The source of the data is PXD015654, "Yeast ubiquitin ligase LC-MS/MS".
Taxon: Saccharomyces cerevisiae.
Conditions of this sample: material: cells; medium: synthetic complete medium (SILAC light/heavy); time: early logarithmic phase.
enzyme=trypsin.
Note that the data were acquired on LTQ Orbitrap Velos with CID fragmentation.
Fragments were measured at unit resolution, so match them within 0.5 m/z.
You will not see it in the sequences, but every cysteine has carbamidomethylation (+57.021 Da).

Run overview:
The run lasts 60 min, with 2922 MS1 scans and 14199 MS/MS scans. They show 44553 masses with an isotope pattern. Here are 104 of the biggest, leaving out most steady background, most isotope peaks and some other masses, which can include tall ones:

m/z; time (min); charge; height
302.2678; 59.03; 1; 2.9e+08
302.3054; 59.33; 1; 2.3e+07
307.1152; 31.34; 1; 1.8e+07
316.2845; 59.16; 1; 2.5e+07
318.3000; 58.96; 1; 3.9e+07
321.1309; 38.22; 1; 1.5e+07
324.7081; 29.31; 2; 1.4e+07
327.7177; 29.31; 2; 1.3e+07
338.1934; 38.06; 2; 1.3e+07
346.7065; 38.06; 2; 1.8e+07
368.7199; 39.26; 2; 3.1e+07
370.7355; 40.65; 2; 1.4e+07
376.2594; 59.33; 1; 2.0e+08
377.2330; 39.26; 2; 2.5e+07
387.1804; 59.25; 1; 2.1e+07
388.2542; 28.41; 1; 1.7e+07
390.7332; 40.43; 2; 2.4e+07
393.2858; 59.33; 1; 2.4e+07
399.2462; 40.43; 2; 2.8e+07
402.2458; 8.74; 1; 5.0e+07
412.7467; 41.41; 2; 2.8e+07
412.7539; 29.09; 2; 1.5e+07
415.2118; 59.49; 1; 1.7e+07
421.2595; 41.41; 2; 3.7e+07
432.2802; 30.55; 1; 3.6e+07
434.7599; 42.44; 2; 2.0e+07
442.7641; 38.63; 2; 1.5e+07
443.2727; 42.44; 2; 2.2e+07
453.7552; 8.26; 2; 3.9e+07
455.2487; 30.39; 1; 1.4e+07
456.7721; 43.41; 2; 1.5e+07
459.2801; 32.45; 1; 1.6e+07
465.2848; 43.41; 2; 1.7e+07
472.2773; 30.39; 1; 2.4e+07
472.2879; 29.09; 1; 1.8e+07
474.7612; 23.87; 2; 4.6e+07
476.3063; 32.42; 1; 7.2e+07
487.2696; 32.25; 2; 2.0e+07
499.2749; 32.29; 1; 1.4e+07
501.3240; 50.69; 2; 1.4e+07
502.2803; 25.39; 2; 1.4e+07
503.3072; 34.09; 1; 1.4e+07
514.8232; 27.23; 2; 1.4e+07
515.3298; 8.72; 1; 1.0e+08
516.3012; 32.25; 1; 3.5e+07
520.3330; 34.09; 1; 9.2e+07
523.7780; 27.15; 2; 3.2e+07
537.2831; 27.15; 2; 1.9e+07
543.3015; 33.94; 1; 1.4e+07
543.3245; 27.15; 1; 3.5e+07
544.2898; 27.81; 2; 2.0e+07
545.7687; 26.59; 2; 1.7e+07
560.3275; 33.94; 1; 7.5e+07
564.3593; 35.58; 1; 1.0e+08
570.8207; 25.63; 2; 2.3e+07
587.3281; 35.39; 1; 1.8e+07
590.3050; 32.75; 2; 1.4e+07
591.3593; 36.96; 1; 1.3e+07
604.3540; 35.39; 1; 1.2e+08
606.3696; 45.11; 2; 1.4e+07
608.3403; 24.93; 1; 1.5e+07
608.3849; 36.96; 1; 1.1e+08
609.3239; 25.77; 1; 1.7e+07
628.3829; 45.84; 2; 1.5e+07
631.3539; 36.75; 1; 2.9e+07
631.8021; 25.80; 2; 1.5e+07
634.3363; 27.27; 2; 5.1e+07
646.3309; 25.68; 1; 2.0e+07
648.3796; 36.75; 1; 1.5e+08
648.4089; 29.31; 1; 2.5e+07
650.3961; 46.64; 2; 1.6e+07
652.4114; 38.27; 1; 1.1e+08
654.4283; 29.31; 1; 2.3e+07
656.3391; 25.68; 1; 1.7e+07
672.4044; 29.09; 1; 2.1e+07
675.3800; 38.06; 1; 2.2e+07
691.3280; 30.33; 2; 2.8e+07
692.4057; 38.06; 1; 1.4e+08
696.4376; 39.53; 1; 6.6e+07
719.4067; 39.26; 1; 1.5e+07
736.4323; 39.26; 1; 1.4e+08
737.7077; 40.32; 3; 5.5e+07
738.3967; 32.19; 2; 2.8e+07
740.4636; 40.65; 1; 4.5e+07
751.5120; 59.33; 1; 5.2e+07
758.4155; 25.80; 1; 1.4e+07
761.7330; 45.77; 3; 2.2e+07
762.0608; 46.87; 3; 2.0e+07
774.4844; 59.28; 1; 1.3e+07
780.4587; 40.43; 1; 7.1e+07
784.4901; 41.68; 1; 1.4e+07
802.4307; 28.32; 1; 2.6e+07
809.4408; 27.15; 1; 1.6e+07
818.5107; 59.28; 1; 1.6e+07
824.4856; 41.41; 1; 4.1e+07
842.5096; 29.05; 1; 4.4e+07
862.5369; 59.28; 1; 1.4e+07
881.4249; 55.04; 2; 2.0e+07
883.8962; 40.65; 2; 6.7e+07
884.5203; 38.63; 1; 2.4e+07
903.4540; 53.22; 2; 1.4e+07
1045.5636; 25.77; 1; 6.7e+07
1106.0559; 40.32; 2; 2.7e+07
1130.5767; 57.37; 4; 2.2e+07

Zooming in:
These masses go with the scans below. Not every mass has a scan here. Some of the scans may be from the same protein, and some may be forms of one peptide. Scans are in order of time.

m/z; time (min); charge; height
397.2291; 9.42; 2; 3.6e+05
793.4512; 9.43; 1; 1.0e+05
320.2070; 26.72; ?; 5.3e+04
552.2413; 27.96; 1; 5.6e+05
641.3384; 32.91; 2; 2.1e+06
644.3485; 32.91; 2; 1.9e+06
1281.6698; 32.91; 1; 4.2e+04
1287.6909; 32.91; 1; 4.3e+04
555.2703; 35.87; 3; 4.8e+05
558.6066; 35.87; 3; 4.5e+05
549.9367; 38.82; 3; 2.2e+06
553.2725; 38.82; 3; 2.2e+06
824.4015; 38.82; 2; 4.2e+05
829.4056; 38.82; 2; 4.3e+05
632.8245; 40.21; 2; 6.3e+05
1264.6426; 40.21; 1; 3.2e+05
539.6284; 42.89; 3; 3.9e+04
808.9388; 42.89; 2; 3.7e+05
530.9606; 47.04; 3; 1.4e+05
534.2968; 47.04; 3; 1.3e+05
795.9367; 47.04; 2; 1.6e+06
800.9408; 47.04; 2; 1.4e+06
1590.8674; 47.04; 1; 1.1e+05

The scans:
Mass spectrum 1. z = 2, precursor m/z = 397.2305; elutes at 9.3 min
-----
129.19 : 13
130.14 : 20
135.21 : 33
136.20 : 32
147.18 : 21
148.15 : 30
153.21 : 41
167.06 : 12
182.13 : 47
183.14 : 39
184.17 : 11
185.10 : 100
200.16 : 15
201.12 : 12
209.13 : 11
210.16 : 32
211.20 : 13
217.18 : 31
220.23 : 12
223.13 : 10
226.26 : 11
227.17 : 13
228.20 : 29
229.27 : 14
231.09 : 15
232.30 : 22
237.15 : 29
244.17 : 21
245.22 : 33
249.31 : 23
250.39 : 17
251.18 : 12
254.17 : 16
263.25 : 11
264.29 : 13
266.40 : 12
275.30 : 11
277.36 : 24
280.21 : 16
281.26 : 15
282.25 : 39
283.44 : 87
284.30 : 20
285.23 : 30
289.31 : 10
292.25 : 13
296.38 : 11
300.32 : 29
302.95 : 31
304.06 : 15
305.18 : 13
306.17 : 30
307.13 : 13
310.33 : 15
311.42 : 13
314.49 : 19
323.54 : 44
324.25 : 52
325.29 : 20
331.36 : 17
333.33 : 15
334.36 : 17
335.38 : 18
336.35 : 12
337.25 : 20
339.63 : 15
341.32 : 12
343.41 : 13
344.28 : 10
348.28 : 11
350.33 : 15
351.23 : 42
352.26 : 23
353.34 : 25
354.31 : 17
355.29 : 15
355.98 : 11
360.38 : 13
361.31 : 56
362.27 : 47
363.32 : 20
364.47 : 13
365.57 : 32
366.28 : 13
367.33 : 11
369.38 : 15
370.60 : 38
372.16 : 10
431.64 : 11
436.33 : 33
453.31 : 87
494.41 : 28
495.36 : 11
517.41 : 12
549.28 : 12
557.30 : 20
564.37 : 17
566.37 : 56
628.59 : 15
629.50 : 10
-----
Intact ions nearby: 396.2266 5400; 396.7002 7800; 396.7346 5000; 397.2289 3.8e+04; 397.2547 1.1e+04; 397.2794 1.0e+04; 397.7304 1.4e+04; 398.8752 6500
Annotated peaks: 148.15: y(1), 200.16: a(2), 210.16: b(2)-H2O, 228.20: b(2), 282.25: y(2), 341.32: b(3), 453.31: y(4), 566.37: y(5)
Best candidate: QVLGNK[+6.0201]E
Certainty: fairly confident, 95%
From: Nicotinamide/nicotinic acid mononucleotide adenylyltransferase 1 (NMA1, Q06178)

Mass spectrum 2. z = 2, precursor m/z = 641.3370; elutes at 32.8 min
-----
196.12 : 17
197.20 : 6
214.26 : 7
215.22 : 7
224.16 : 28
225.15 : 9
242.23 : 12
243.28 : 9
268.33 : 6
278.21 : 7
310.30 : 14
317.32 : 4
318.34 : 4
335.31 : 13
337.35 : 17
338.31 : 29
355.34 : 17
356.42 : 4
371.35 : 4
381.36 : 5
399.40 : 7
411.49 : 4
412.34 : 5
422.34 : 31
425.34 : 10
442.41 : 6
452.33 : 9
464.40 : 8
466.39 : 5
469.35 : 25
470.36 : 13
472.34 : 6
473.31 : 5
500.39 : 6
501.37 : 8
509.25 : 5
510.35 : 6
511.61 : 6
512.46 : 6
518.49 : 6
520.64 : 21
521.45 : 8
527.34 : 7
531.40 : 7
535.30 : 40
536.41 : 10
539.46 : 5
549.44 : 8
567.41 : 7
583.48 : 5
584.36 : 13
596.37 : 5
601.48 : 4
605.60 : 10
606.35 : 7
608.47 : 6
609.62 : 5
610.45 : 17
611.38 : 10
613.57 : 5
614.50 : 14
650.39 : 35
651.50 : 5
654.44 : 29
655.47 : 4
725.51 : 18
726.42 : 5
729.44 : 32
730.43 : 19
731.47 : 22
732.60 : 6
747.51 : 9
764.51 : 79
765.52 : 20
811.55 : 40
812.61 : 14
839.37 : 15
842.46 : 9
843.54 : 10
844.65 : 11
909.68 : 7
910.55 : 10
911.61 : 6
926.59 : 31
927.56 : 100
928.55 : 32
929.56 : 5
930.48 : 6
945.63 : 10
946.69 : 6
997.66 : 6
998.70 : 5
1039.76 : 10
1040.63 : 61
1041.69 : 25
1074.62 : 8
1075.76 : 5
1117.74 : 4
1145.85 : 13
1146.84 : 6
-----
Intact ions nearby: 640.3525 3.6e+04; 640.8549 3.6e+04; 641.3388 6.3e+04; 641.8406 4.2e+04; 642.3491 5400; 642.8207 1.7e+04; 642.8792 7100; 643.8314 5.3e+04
Annotated peaks: 214.26: a(2), 224.16: b(2)-H2O, 242.23: b(2), 268.33: y(5)^2, 317.32: y(3)-H2O, 318.34: y(3)-NH3, 335.31: y(3), 337.35: b(3)-H2O, 338.31: b(3)-NH3, 355.34: b(3), 356.42: b(3) iso1, 422.34: y(4), 464.40: y(8)^2, 500.39: b(4)-H2O, 501.37: b(4)-NH3, 518.49: b(4), 535.30: y(5), 536.41: y(5) iso1, 614.50: b(5)-H2O, 650.39: y(6), 651.50: y(6) iso1, 729.44: b(6)-H2O, 747.51: b(6), 764.51: y(7), 765.52: y(7) iso1, 842.46: b(7)-H2O, 843.54: b(7)-NH3, 910.55: y(8)-NH3, 911.61: y(8)-NH3 iso1, 927.56: y(8), 928.55: y(8) iso1, 930.48: b(8)-NH3, 1040.63: y(9), 1041.69: y(9) iso1, 1117.74: b(10)-H2O
Best candidate: QLIYNDISSTK
Certainty: confident, 99%
From: Nicotinamide/nicotinic acid mononucleotide adenylyltransferase 1 (NMA1, Q06178) (or a close relative)

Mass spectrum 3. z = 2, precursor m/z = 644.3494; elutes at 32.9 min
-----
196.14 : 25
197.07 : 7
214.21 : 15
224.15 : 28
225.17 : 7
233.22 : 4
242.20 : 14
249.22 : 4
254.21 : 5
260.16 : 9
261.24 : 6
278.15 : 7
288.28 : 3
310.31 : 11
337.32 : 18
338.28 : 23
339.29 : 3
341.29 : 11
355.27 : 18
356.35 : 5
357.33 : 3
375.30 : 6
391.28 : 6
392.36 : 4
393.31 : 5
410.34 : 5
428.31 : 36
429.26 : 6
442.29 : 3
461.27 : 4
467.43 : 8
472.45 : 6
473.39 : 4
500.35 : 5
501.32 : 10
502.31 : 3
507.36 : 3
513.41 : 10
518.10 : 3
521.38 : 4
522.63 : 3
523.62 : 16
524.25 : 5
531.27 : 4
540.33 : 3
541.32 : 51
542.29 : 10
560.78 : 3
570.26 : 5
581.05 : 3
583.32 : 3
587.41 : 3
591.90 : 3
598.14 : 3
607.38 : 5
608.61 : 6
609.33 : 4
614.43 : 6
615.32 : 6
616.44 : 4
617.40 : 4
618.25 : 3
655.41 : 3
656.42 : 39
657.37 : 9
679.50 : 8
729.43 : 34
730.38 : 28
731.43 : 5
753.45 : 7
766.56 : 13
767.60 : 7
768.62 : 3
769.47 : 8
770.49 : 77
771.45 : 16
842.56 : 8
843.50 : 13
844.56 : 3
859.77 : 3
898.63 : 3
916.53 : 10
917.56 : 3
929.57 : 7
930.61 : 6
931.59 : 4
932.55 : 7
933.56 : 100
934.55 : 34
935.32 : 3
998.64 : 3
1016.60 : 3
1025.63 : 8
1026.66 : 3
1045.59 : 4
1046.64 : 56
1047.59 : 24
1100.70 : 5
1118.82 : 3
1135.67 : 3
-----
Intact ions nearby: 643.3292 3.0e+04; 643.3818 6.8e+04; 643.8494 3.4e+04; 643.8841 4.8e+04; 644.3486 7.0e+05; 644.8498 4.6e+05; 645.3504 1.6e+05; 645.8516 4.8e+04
Against scan 2, this peptide measures about 6.02 Da heavier. Shared peaks include that scan's b(2) and b(3). Moved by the same mass: that scan's y(3) to 341.29, y(4) to 428.31, y(5) to 541.32, y(6) to 656.42, y(7) to 770.49.
Annotated peaks: 214.21: a(2), 224.15: b(2)-H2O, 242.20: b(2), 254.21: y(2), 337.32: b(3)-H2O, 338.28: b(3)-NH3, 341.29: y(3), 355.27: b(3), 356.35: b(3) iso1, 428.31: y(4), 429.26: y(4) iso1, 500.35: b(4)-H2O, 501.32: b(4)-NH3, 502.31: b(4)-NH3 iso1, 541.32: y(5), 542.29: y(5) iso1, 614.43: b(5)-H2O, 656.42: y(6), 657.37: y(6) iso1, 729.43: b(6)-H2O, 753.45: y(7)-NH3, 770.49: y(7), 771.45: y(7) iso1, 842.56: b(7)-H2O, 843.50: b(7)-NH3, 844.56: b(7)-NH3 iso1, 916.53: y(8)-NH3, 917.56: y(8)-NH3 iso1, 929.57: b(8)-H2O, 933.56: y(8), 934.55: y(8) iso1, 1016.60: b(9)-H2O, 1046.64: y(9), 1047.59: y(9) iso1, 1135.67: b(10)
Best candidate: QLIYNDISSTK[+6.0201]
Certainty: confident, 99%
From: Nicotinamide/nicotinic acid mononucleotide adenylyltransferase 1 (NMA1, Q06178) (or a close relative)

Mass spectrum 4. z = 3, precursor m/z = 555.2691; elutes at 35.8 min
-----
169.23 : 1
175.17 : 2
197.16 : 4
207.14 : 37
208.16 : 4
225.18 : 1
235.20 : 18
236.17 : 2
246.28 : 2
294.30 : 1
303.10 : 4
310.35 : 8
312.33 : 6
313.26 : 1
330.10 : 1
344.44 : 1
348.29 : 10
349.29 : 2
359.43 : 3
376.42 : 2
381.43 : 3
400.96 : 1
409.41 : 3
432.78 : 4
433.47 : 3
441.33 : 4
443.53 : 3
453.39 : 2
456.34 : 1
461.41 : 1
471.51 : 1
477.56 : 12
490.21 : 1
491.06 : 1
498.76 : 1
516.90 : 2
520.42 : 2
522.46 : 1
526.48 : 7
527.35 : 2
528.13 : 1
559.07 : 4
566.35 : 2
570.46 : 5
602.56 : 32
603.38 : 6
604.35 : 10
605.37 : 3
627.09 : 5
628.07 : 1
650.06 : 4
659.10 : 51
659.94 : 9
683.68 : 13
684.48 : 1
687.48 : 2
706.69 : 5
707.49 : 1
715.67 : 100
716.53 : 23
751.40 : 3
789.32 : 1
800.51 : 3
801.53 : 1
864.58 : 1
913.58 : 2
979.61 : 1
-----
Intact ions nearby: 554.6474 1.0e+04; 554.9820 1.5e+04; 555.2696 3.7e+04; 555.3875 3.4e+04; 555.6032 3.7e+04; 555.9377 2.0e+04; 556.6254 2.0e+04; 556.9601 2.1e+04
Annotated peaks: 207.14: a(2), 235.20: b(2), 312.33: y(2), 348.29: b(3), 376.42: y(5)^2, 432.78: y(6)^2, 441.33: y(3), 477.56: y(11)^3, 559.07: y(8)^2, 602.56: y(9)^2, 604.35: y(4), 605.37: y(4) iso1, 650.06: y(10)-H2O^2, 659.10: y(10)^2, 715.67: y(11)^2, 751.40: y(5), 800.51: b(7), 801.53: b(7) iso1
Best candidate: SFLLSHDIM[+15.9949]YEHR
Certainty: confident, 99%
From: Nicotinamide/nicotinic acid mononucleotide adenylyltransferase 1 (NMA1, Q06178) (or a close relative)

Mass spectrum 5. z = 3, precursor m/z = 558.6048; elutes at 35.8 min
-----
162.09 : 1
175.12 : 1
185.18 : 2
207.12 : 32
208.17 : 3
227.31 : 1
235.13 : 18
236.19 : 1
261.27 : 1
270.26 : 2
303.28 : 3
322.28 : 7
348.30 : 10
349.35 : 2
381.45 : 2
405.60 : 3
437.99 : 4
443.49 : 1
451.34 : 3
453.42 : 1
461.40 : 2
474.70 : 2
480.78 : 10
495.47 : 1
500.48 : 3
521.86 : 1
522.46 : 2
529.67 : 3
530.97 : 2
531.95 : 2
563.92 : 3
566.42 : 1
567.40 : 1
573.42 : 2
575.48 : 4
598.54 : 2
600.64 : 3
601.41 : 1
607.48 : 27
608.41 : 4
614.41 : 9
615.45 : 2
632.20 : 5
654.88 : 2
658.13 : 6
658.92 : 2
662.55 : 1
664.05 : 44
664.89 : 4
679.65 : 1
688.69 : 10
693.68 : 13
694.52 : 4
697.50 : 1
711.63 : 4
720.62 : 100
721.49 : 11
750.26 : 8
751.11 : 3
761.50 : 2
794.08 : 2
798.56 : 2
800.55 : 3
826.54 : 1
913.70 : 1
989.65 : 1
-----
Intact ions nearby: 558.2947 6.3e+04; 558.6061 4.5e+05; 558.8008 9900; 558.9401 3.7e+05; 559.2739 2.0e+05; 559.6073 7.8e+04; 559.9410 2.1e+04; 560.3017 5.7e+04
Compared with scan 4, the neutral mass is about 10.01 Da heavier. The peaks in common include scan 4's b(2), b(3) and b(7). Moved by the same mass, divided by the ion's charge: scan 4's y(2) to 322.28, y(3) to 451.34, y(4) to 614.41, y(5) to 761.50, y(6)^2 to 437.99.
Annotated peaks: 207.12: a(2), 235.13: b(2), 322.28: y(2), 348.30: b(3), 437.99: y(6)^2, 451.34: y(3), 480.78: y(11)^3, 563.92: y(8)^2, 598.54: y(9)-H2O^2, 607.48: y(9)^2, 614.41: y(4), 615.45: y(4) iso1, 654.88: y(10)-H2O^2, 664.05: y(10)^2, 711.63: y(11)-H2O^2, 720.62: y(11)^2, 761.50: y(5), 800.55: b(7)
Best candidate: SFLLSHDIM[+15.9949]YEHR[+10.0083]
Certainty: confident, 99%
From: Nicotinamide/nicotinic acid mononucleotide adenylyltransferase 1 (NMA1, Q06178) (or a close relative)

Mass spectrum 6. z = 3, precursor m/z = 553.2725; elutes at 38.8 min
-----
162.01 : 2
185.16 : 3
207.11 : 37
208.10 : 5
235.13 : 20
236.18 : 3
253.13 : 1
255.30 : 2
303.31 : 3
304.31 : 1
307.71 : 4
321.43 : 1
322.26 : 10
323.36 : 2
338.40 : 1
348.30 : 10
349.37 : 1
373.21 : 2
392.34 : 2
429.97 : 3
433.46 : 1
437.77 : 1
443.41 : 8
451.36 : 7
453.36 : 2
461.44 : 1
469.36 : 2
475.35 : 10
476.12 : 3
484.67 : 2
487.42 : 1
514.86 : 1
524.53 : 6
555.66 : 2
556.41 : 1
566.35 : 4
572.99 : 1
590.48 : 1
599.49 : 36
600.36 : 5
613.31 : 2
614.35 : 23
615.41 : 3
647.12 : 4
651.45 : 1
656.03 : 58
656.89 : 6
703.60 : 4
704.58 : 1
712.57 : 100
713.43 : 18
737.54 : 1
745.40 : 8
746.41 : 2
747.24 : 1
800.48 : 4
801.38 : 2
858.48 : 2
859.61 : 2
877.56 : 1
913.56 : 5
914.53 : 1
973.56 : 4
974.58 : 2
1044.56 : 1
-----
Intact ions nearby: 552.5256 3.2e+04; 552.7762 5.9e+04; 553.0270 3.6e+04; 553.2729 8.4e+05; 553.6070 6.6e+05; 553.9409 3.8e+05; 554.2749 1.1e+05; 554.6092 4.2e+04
Against scan 5, this peptide measures about 16.00 Da lighter. Recurring here: scan 5's b(2), b(3), b(7), y(2), y(3) and y(4). Shifted by that mass, divided by the ion's charge: that scan's y(5) to 745.40, y(6)^2 to 429.97, y(9)^2 to 599.49, y(10)^2 to 656.03, y(11)^2 to 712.57.
Annotated peaks: 185.16: y(1), 207.11: a(2), 235.13: b(2), 307.71: y(4)^2, 322.26: y(2), 348.30: b(3), 429.97: y(6)^2, 443.41: b(4)-H2O, 451.36: y(3), 475.35: y(11)^3, 599.49: y(9)^2, 614.35: y(4), 615.41: y(4) iso1, 656.03: y(10)^2, 703.60: y(11)-H2O^2, 712.57: y(11)^2, 745.40: y(5), 746.41: y(5) iso1, 800.48: b(7), 801.38: b(7) iso1, 858.48: y(6), 913.56: b(8), 914.53: b(8) iso1, 973.56: y(7), 974.58: y(7) iso1, 1044.56: b(9)
Best candidate: SFLLSHDIMYEHR[+10.0083]
Certainty: confident, 99%
From: Nicotinamide/nicotinic acid mononucleotide adenylyltransferase 1 (NMA1, Q06178) (or a close relative)

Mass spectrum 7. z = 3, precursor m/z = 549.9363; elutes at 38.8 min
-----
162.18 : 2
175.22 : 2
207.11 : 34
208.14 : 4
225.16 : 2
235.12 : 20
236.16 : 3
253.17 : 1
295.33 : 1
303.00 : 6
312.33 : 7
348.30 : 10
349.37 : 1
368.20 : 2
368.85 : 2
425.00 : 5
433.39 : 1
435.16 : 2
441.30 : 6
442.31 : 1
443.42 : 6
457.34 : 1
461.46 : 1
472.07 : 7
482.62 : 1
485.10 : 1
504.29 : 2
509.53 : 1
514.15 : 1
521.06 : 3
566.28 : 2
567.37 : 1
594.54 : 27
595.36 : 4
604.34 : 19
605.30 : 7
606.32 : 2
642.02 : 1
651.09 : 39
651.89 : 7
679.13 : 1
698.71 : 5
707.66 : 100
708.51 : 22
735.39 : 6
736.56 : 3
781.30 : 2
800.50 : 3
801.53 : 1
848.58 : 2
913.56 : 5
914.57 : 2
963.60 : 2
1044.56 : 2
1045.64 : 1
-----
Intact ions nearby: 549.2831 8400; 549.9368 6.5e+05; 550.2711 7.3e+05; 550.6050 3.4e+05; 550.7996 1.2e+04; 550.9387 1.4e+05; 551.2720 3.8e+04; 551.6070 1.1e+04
Compared with scan 6, this peptide measures about 10.01 Da lighter. The peaks in common include scan 6's b(2), b(3), b(7), b(8) and b(9). Shifted by that mass: scan 6's y(1) to 175.22, y(2) to 312.33, y(3) to 441.30, y(4) to 604.34, y(5) to 735.39.
Annotated peaks: 175.22: y(1), 207.11: a(2), 235.12: b(2), 312.33: y(2), 348.30: b(3), 425.00: y(6)^2, 441.30: y(3), 442.31: y(3) iso1, 443.42: b(4)-H2O, 594.54: y(9)^2, 604.34: y(4), 605.30: y(4) iso1, 651.09: y(10)^2, 707.66: y(11)^2, 735.39: y(5), 736.56: y(5) iso1, 800.50: b(7), 801.53: b(7) iso1, 848.58: y(6), 913.56: b(8), 914.57: b(8) iso1, 1044.56: b(9), 1045.64: b(9) iso1
Best candidate: SFLLSHDIMYEHR
Certainty: confident, 99%
From: Nicotinamide/nicotinic acid mononucleotide adenylyltransferase 1 (NMA1, Q06178) (or a close relative)

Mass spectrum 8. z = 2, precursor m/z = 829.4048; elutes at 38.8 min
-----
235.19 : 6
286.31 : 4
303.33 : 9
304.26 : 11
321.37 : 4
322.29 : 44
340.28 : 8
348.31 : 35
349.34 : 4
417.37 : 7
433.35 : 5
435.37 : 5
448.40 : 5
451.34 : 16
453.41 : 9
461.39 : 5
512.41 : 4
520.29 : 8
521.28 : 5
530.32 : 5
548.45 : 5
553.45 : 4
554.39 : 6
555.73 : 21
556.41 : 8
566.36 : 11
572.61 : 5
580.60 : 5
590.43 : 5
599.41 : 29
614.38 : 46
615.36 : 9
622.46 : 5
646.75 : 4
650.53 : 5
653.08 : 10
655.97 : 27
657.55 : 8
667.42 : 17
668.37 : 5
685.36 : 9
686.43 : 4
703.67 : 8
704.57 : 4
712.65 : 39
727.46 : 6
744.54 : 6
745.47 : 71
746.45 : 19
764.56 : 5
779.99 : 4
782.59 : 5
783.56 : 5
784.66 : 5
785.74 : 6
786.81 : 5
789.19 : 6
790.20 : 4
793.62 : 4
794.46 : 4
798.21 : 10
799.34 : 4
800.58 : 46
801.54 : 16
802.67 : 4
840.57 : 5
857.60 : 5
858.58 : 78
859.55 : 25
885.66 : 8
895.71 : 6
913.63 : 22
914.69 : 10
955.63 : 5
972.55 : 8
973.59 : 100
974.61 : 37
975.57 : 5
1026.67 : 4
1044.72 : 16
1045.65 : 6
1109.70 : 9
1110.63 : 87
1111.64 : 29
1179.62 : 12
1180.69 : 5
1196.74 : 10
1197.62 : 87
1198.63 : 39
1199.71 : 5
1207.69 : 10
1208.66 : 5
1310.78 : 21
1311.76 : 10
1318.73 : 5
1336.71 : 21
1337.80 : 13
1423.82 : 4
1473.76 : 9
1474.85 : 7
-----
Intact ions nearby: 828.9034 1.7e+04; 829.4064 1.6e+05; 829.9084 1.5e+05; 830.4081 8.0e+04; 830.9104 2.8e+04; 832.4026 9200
Same neutral mass as scan 6, at another charge and at about the same time. Shared peaks include that scan's y(3), y(4), y(5), y(6), y(7), y(9)^2, y(10)^2 and y(11)^2.
Annotated peaks: 235.19: b(2), 304.26: y(2)-H2O, 322.29: y(2), 348.31: b(3), 451.34: y(3), 461.39: b(4), 530.32: b(5)-H2O, 548.45: b(5), 599.41: y(9)^2, 614.38: y(4), 615.36: y(4) iso1, 655.97: y(10)^2, 657.55: a(6), 667.42: b(6)-H2O, 668.37: b(6)-H2O iso1, 685.36: b(6), 686.43: b(6) iso1, 703.67: y(11)-H2O^2, 712.65: y(11)^2, 727.46: y(5)-H2O, 745.47: y(5), 746.45: y(5) iso1, 782.59: b(7)-H2O, 800.58: b(7), 801.54: b(7) iso1, 840.57: y(6)-H2O, 858.58: y(6), 859.55: y(6) iso1, 895.71: b(8)-H2O, 913.63: b(8), 914.69: b(8) iso1, 955.63: y(7)-H2O, 973.59: y(7), 974.61: y(7) iso1, 1026.67: b(9)-H2O, 1044.72: b(9), 1045.65: b(9) iso1, 1110.63: y(8), 1111.64: y(8) iso1, 1179.62: y(9)-H2O, 1197.62: y(9), 1198.63: y(9) iso1, 1207.69: b(10), 1208.66: b(10) iso1, 1310.78: y(10), 1311.76: y(10) iso1, 1318.73: b(11)-H2O, 1336.71: b(11), 1337.80: b(11) iso1, 1423.82: y(11), 1473.76: b(12), 1474.85: b(12) iso1
Best candidate: SFLLSHDIMYEHR[+10.0083]
Certainty: confident, 99%
From: Nicotinamide/nicotinic acid mononucleotide adenylyltransferase 1 (NMA1, Q06178) (or a close relative)

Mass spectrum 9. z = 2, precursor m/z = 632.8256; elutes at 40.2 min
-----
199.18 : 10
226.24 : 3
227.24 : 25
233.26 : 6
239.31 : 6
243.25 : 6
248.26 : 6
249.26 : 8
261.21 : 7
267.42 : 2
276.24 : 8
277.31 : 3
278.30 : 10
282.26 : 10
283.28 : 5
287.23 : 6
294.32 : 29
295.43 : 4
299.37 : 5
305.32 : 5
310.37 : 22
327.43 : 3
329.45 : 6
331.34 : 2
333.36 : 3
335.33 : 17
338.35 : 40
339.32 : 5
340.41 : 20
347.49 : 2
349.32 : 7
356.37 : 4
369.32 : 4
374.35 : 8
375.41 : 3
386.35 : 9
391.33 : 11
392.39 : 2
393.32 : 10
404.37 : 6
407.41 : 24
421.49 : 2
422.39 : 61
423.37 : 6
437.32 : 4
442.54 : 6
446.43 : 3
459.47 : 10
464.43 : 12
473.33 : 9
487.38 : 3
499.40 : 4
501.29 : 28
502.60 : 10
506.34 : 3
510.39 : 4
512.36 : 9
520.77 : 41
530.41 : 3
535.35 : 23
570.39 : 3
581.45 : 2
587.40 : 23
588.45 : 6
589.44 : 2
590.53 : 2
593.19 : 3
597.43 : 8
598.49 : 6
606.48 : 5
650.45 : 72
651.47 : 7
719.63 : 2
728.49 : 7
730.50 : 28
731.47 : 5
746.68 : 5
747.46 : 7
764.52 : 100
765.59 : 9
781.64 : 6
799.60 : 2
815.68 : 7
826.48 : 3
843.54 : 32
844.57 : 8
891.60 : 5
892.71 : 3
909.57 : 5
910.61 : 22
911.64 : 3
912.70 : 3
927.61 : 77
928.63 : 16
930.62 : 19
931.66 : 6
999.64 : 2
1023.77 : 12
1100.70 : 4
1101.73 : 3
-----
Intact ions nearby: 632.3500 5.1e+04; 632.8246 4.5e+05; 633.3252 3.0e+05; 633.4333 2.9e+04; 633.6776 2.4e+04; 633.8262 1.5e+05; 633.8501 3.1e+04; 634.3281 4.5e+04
Compared with scan 2, the neutral mass is about 17.02 Da lighter. Recurring here: scan 2's y(3), y(4), y(5), y(6), y(7), y(8) and y(8)^2. Shifted by that mass: that scan's b(3) to 338.35, b(4) to 501.29, b(6) to 730.50.
Annotated peaks: 248.26: y(2), 310.37: a(3), 335.33: y(3), 338.35: b(3), 404.37: y(4)-H2O, 422.39: y(4), 423.37: y(4) iso1, 464.43: y(8)^2, 473.33: a(4), 501.29: b(4), 520.77: y(9)^2, 535.35: y(5), 587.40: a(5), 597.43: b(5)-H2O, 650.45: y(6), 651.47: y(6) iso1, 730.50: b(6), 731.47: b(6) iso1, 747.46: y(7)-NH3, 764.52: y(7), 765.59: y(7) iso1, 826.48: b(7)-NH3, 843.54: b(7), 844.57: b(7) iso1, 909.57: y(8)-H2O, 910.61: y(8)-NH3, 911.64: y(8)-NH3 iso1, 927.61: y(8), 928.63: y(8) iso1, 930.62: b(8), 931.66: b(8) iso1, 999.64: b(9)-H2O, 1100.70: b(10)-H2O
Best candidate: [-17.0265]-QLIYNDISSTK
Certainty: confident, 99%
From: Nicotinamide/nicotinic acid mononucleotide adenylyltransferase 1 (NMA1, Q06178) (or a close relative)

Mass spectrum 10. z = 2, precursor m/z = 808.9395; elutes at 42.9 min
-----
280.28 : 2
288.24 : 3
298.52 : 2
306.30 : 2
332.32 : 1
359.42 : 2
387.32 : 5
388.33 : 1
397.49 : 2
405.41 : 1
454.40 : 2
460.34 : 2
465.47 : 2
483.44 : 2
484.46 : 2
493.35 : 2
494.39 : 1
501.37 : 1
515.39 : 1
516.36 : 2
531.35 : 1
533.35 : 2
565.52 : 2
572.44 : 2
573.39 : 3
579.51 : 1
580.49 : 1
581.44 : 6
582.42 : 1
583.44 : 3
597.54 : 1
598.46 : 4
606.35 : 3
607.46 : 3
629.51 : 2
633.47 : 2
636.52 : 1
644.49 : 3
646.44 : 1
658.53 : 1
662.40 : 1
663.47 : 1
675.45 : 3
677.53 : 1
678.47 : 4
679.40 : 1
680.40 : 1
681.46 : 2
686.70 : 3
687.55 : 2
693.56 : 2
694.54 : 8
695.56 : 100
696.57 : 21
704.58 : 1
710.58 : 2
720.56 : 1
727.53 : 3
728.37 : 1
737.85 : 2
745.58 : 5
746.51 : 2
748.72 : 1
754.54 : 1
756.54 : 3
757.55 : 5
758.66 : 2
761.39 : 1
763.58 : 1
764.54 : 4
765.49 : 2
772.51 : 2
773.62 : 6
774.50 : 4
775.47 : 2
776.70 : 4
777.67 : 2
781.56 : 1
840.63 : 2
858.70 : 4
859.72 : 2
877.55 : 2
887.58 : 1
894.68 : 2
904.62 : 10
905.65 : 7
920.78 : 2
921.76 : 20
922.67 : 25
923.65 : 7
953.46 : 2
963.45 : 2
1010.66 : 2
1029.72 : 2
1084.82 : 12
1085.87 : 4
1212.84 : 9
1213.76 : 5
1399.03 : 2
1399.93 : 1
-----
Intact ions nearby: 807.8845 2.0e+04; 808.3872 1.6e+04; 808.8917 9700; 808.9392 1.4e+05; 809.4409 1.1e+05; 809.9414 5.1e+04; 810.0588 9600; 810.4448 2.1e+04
Annotated peaks: 280.28: y(2)-H2O, 288.24: b(3)-H2O, 387.32: b(4)-H2O, 388.33: b(4)-H2O iso1, 397.49: y(3), 484.46: y(4), 533.35: b(5), 581.44: y(5)-NH3, 582.42: y(5)-NH3 iso1, 598.46: y(5), 678.47: b(6)-H2O, 695.56: y(6), 773.62: y(13)^2, 894.68: a(8), 904.62: b(8)-H2O, 921.76: y(8), 922.67: b(8), 923.65: b(8) iso1, 1084.82: y(9), 1085.87: y(9) iso1, 1212.84: y(10), 1213.76: y(10) iso1
Best candidate: AM[+15.9949]SVQYLLPNSVIR[+10.0083]
Certainty: confident, 99%
From: Nicotinamide/nicotinic acid mononucleotide adenylyltransferase 1 (NMA1, Q06178)

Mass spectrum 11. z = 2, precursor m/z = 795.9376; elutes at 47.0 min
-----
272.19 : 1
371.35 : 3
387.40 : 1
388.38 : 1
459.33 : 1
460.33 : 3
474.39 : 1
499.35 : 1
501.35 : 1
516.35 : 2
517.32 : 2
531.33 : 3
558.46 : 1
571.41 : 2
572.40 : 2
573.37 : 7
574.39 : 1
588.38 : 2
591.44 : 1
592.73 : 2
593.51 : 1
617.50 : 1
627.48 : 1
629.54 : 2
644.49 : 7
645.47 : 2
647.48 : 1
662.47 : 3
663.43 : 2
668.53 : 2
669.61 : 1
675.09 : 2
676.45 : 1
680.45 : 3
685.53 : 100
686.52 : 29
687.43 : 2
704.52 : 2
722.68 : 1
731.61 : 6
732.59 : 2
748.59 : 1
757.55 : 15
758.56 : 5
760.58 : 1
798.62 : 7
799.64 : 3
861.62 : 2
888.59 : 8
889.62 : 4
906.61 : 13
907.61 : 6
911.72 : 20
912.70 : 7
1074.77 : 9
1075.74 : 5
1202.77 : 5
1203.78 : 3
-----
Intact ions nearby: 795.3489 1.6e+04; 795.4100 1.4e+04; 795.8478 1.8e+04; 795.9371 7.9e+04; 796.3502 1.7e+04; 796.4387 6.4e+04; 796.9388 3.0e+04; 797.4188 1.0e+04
Annotated peaks: 371.35: b(4)-H2O, 387.40: y(3), 517.32: b(5), 571.41: y(5)-NH3, 662.47: b(6)-H2O, 680.45: b(6), 685.53: y(6), 686.52: y(6) iso1, 798.62: y(7), 799.64: y(7) iso1, 888.59: b(8)-H2O, 906.61: b(8), 907.61: b(8) iso1, 911.72: y(8), 912.70: y(8) iso1, 1074.77: y(9), 1075.74: y(9) iso1, 1202.77: y(10), 1203.78: y(10) iso1
Best candidate: AMSVQYLLPNSVIR
Certainty: confident, 99%
From: Nicotinamide/nicotinic acid mononucleotide adenylyltransferase 1 (NMA1, Q06178)

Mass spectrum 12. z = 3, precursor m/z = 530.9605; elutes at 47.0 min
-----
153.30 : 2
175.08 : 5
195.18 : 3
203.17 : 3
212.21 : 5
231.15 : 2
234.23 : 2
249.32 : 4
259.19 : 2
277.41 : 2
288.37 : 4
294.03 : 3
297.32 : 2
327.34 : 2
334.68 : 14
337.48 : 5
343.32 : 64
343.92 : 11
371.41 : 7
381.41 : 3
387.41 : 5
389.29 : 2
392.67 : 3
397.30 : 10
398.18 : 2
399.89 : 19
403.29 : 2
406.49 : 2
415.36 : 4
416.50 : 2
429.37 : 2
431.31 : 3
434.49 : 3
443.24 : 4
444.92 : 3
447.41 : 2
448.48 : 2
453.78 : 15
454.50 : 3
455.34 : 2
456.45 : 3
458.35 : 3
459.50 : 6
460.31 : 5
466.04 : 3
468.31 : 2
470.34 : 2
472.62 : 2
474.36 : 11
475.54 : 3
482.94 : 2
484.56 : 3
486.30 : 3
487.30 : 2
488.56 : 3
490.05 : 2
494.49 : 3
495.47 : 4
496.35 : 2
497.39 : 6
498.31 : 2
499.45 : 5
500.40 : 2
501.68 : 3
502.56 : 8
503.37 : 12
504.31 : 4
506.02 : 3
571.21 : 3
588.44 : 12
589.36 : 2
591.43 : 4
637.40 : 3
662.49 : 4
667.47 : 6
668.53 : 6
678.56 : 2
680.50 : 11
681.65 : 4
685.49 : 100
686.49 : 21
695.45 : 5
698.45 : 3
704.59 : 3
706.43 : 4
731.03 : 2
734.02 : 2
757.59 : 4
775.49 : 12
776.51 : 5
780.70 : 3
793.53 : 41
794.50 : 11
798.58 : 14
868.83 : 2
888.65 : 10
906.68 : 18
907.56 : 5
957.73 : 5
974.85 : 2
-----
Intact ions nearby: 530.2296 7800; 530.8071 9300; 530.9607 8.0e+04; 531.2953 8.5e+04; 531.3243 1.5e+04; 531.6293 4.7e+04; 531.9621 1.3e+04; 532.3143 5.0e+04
Same neutral mass as scan 11, at another charge and at about the same time. Recurring here: that scan's b(6), b(8), y(3), y(6) and y(7).
Annotated peaks: 203.17: b(2), 288.37: y(2), 343.32: y(6)^2, 387.41: y(3), 389.29: b(4), 397.30: b(7)^2, 399.89: y(7)^2, 453.78: b(8)^2, 474.36: y(4), 475.54: y(4) iso1, 502.56: b(9)^2, 588.44: y(5), 589.36: y(5) iso1, 667.47: y(6)-H2O, 680.50: b(6), 681.65: b(6) iso1, 685.49: y(6), 686.49: y(6) iso1, 775.49: b(7)-H2O, 776.51: b(7)-H2O iso1, 793.53: b(7), 794.50: b(7) iso1, 798.58: y(7), 906.68: b(8), 907.56: b(8) iso1
Best candidate: AMSVQYLLPNSVIR
Certainty: confident, 99%
From: Nicotinamide/nicotinic acid mononucleotide adenylyltransferase 1 (NMA1, Q06178)

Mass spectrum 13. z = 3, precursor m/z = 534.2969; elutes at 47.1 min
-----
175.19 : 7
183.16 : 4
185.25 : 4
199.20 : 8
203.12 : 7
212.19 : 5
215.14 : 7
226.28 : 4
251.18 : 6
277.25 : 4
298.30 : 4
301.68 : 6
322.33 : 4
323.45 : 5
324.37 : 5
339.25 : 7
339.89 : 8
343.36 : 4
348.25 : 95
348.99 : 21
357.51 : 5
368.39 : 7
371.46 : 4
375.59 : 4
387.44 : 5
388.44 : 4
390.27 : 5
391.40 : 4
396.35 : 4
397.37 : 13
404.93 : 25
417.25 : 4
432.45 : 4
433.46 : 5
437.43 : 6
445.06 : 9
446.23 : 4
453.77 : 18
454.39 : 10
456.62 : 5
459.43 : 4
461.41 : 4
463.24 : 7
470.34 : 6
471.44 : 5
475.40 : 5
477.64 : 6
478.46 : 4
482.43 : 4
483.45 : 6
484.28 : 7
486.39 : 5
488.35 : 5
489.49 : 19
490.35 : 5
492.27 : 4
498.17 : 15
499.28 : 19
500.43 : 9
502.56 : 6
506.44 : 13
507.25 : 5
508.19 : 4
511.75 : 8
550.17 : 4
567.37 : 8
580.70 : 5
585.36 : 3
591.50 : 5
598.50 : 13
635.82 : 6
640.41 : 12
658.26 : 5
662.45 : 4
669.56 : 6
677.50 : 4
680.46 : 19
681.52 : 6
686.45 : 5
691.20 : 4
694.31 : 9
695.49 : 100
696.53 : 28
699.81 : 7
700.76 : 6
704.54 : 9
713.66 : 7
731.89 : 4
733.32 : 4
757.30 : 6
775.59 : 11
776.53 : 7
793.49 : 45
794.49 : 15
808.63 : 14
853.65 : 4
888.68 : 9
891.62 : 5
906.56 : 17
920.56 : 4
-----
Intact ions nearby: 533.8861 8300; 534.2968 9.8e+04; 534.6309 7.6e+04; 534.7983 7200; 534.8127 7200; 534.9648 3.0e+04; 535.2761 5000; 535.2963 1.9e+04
Compared with scan 11, the neutral mass is about 10.01 Da heavier. The peaks in common include scan 11's b(6) and b(8). Moved by the same mass: that scan's y(3) to 397.37, y(6) to 695.49, y(7) to 808.63.
Annotated peaks: 175.19: a(2), 199.20: y(3)^2, 203.12: b(2), 298.30: y(2), 348.25: y(6)^2, 397.37: y(3), 404.93: y(7)^2, 445.06: b(8)-H2O^2, 453.77: b(8)^2, 461.41: y(8)^2, 499.28: b(5)-H2O, 598.50: y(5), 677.50: y(6)-H2O, 680.46: b(6), 681.52: b(6) iso1, 695.49: y(6), 696.53: y(6) iso1, 793.49: b(7), 794.49: b(7) iso1, 808.63: y(7), 906.56: b(8)
Best candidate: AMSVQYLLPNSVIR[+10.0083]
Certainty: confident, 99%
From: Nicotinamide/nicotinic acid mononucleotide adenylyltransferase 1 (NMA1, Q06178)

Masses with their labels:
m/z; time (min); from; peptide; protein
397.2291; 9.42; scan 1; QVLGNK[+6.0201]E; NMA1
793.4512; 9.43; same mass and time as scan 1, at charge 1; QVLGNK[+6.0201]E; NMA1
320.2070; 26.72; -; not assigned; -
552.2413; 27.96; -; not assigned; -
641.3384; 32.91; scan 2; QLIYNDISSTK; NMA1 (or a close relative)
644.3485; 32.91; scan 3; QLIYNDISSTK[+6.0201]; NMA1 (or a close relative)
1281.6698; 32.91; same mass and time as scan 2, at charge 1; QLIYNDISSTK; NMA1 (or a close relative)
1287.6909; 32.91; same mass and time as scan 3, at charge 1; QLIYNDISSTK[+6.0201]; NMA1 (or a close relative)
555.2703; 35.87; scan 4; SFLLSHDIM[+15.9949]YEHR; NMA1 (or a close relative)
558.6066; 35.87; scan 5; SFLLSHDIM[+15.9949]YEHR[+10.0083]; NMA1 (or a close relative)
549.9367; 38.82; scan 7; SFLLSHDIMYEHR; NMA1 (or a close relative)
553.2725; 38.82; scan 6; SFLLSHDIMYEHR[+10.0083]; NMA1 (or a close relative)
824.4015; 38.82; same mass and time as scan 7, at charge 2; SFLLSHDIMYEHR; NMA1 (or a close relative)
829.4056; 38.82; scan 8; SFLLSHDIMYEHR[+10.0083]; NMA1 (or a close relative)
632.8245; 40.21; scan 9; [-17.0265]-QLIYNDISSTK; NMA1 (or a close relative)
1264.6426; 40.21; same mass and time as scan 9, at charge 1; [-17.0265]-QLIYNDISSTK; NMA1 (or a close relative)
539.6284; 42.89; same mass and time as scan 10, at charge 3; AM[+15.9949]SVQYLLPNSVIR[+10.0083]; NMA1
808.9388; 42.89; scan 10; AM[+15.9949]SVQYLLPNSVIR[+10.0083]; NMA1
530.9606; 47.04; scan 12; AMSVQYLLPNSVIR; NMA1
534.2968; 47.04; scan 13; AMSVQYLLPNSVIR[+10.0083]; NMA1
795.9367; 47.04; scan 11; AMSVQYLLPNSVIR; NMA1
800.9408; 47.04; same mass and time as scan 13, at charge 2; AMSVQYLLPNSVIR[+10.0083]; NMA1
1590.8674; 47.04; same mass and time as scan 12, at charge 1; AMSVQYLLPNSVIR; NMA1

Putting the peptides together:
- Scans 1, 2, 3, 4, 5, 6, 7, 8, 9, 10, 11, 12 and 13: 4 peptides of Nicotinamide/nicotinic acid mononucleotide adenylyltransferase 1 (NMA1, Q06178). These scans cover residues 327-339, 347-357, 365-378 and 395-401 of its 401 residues. 2 of the peptides could also come from a close relative.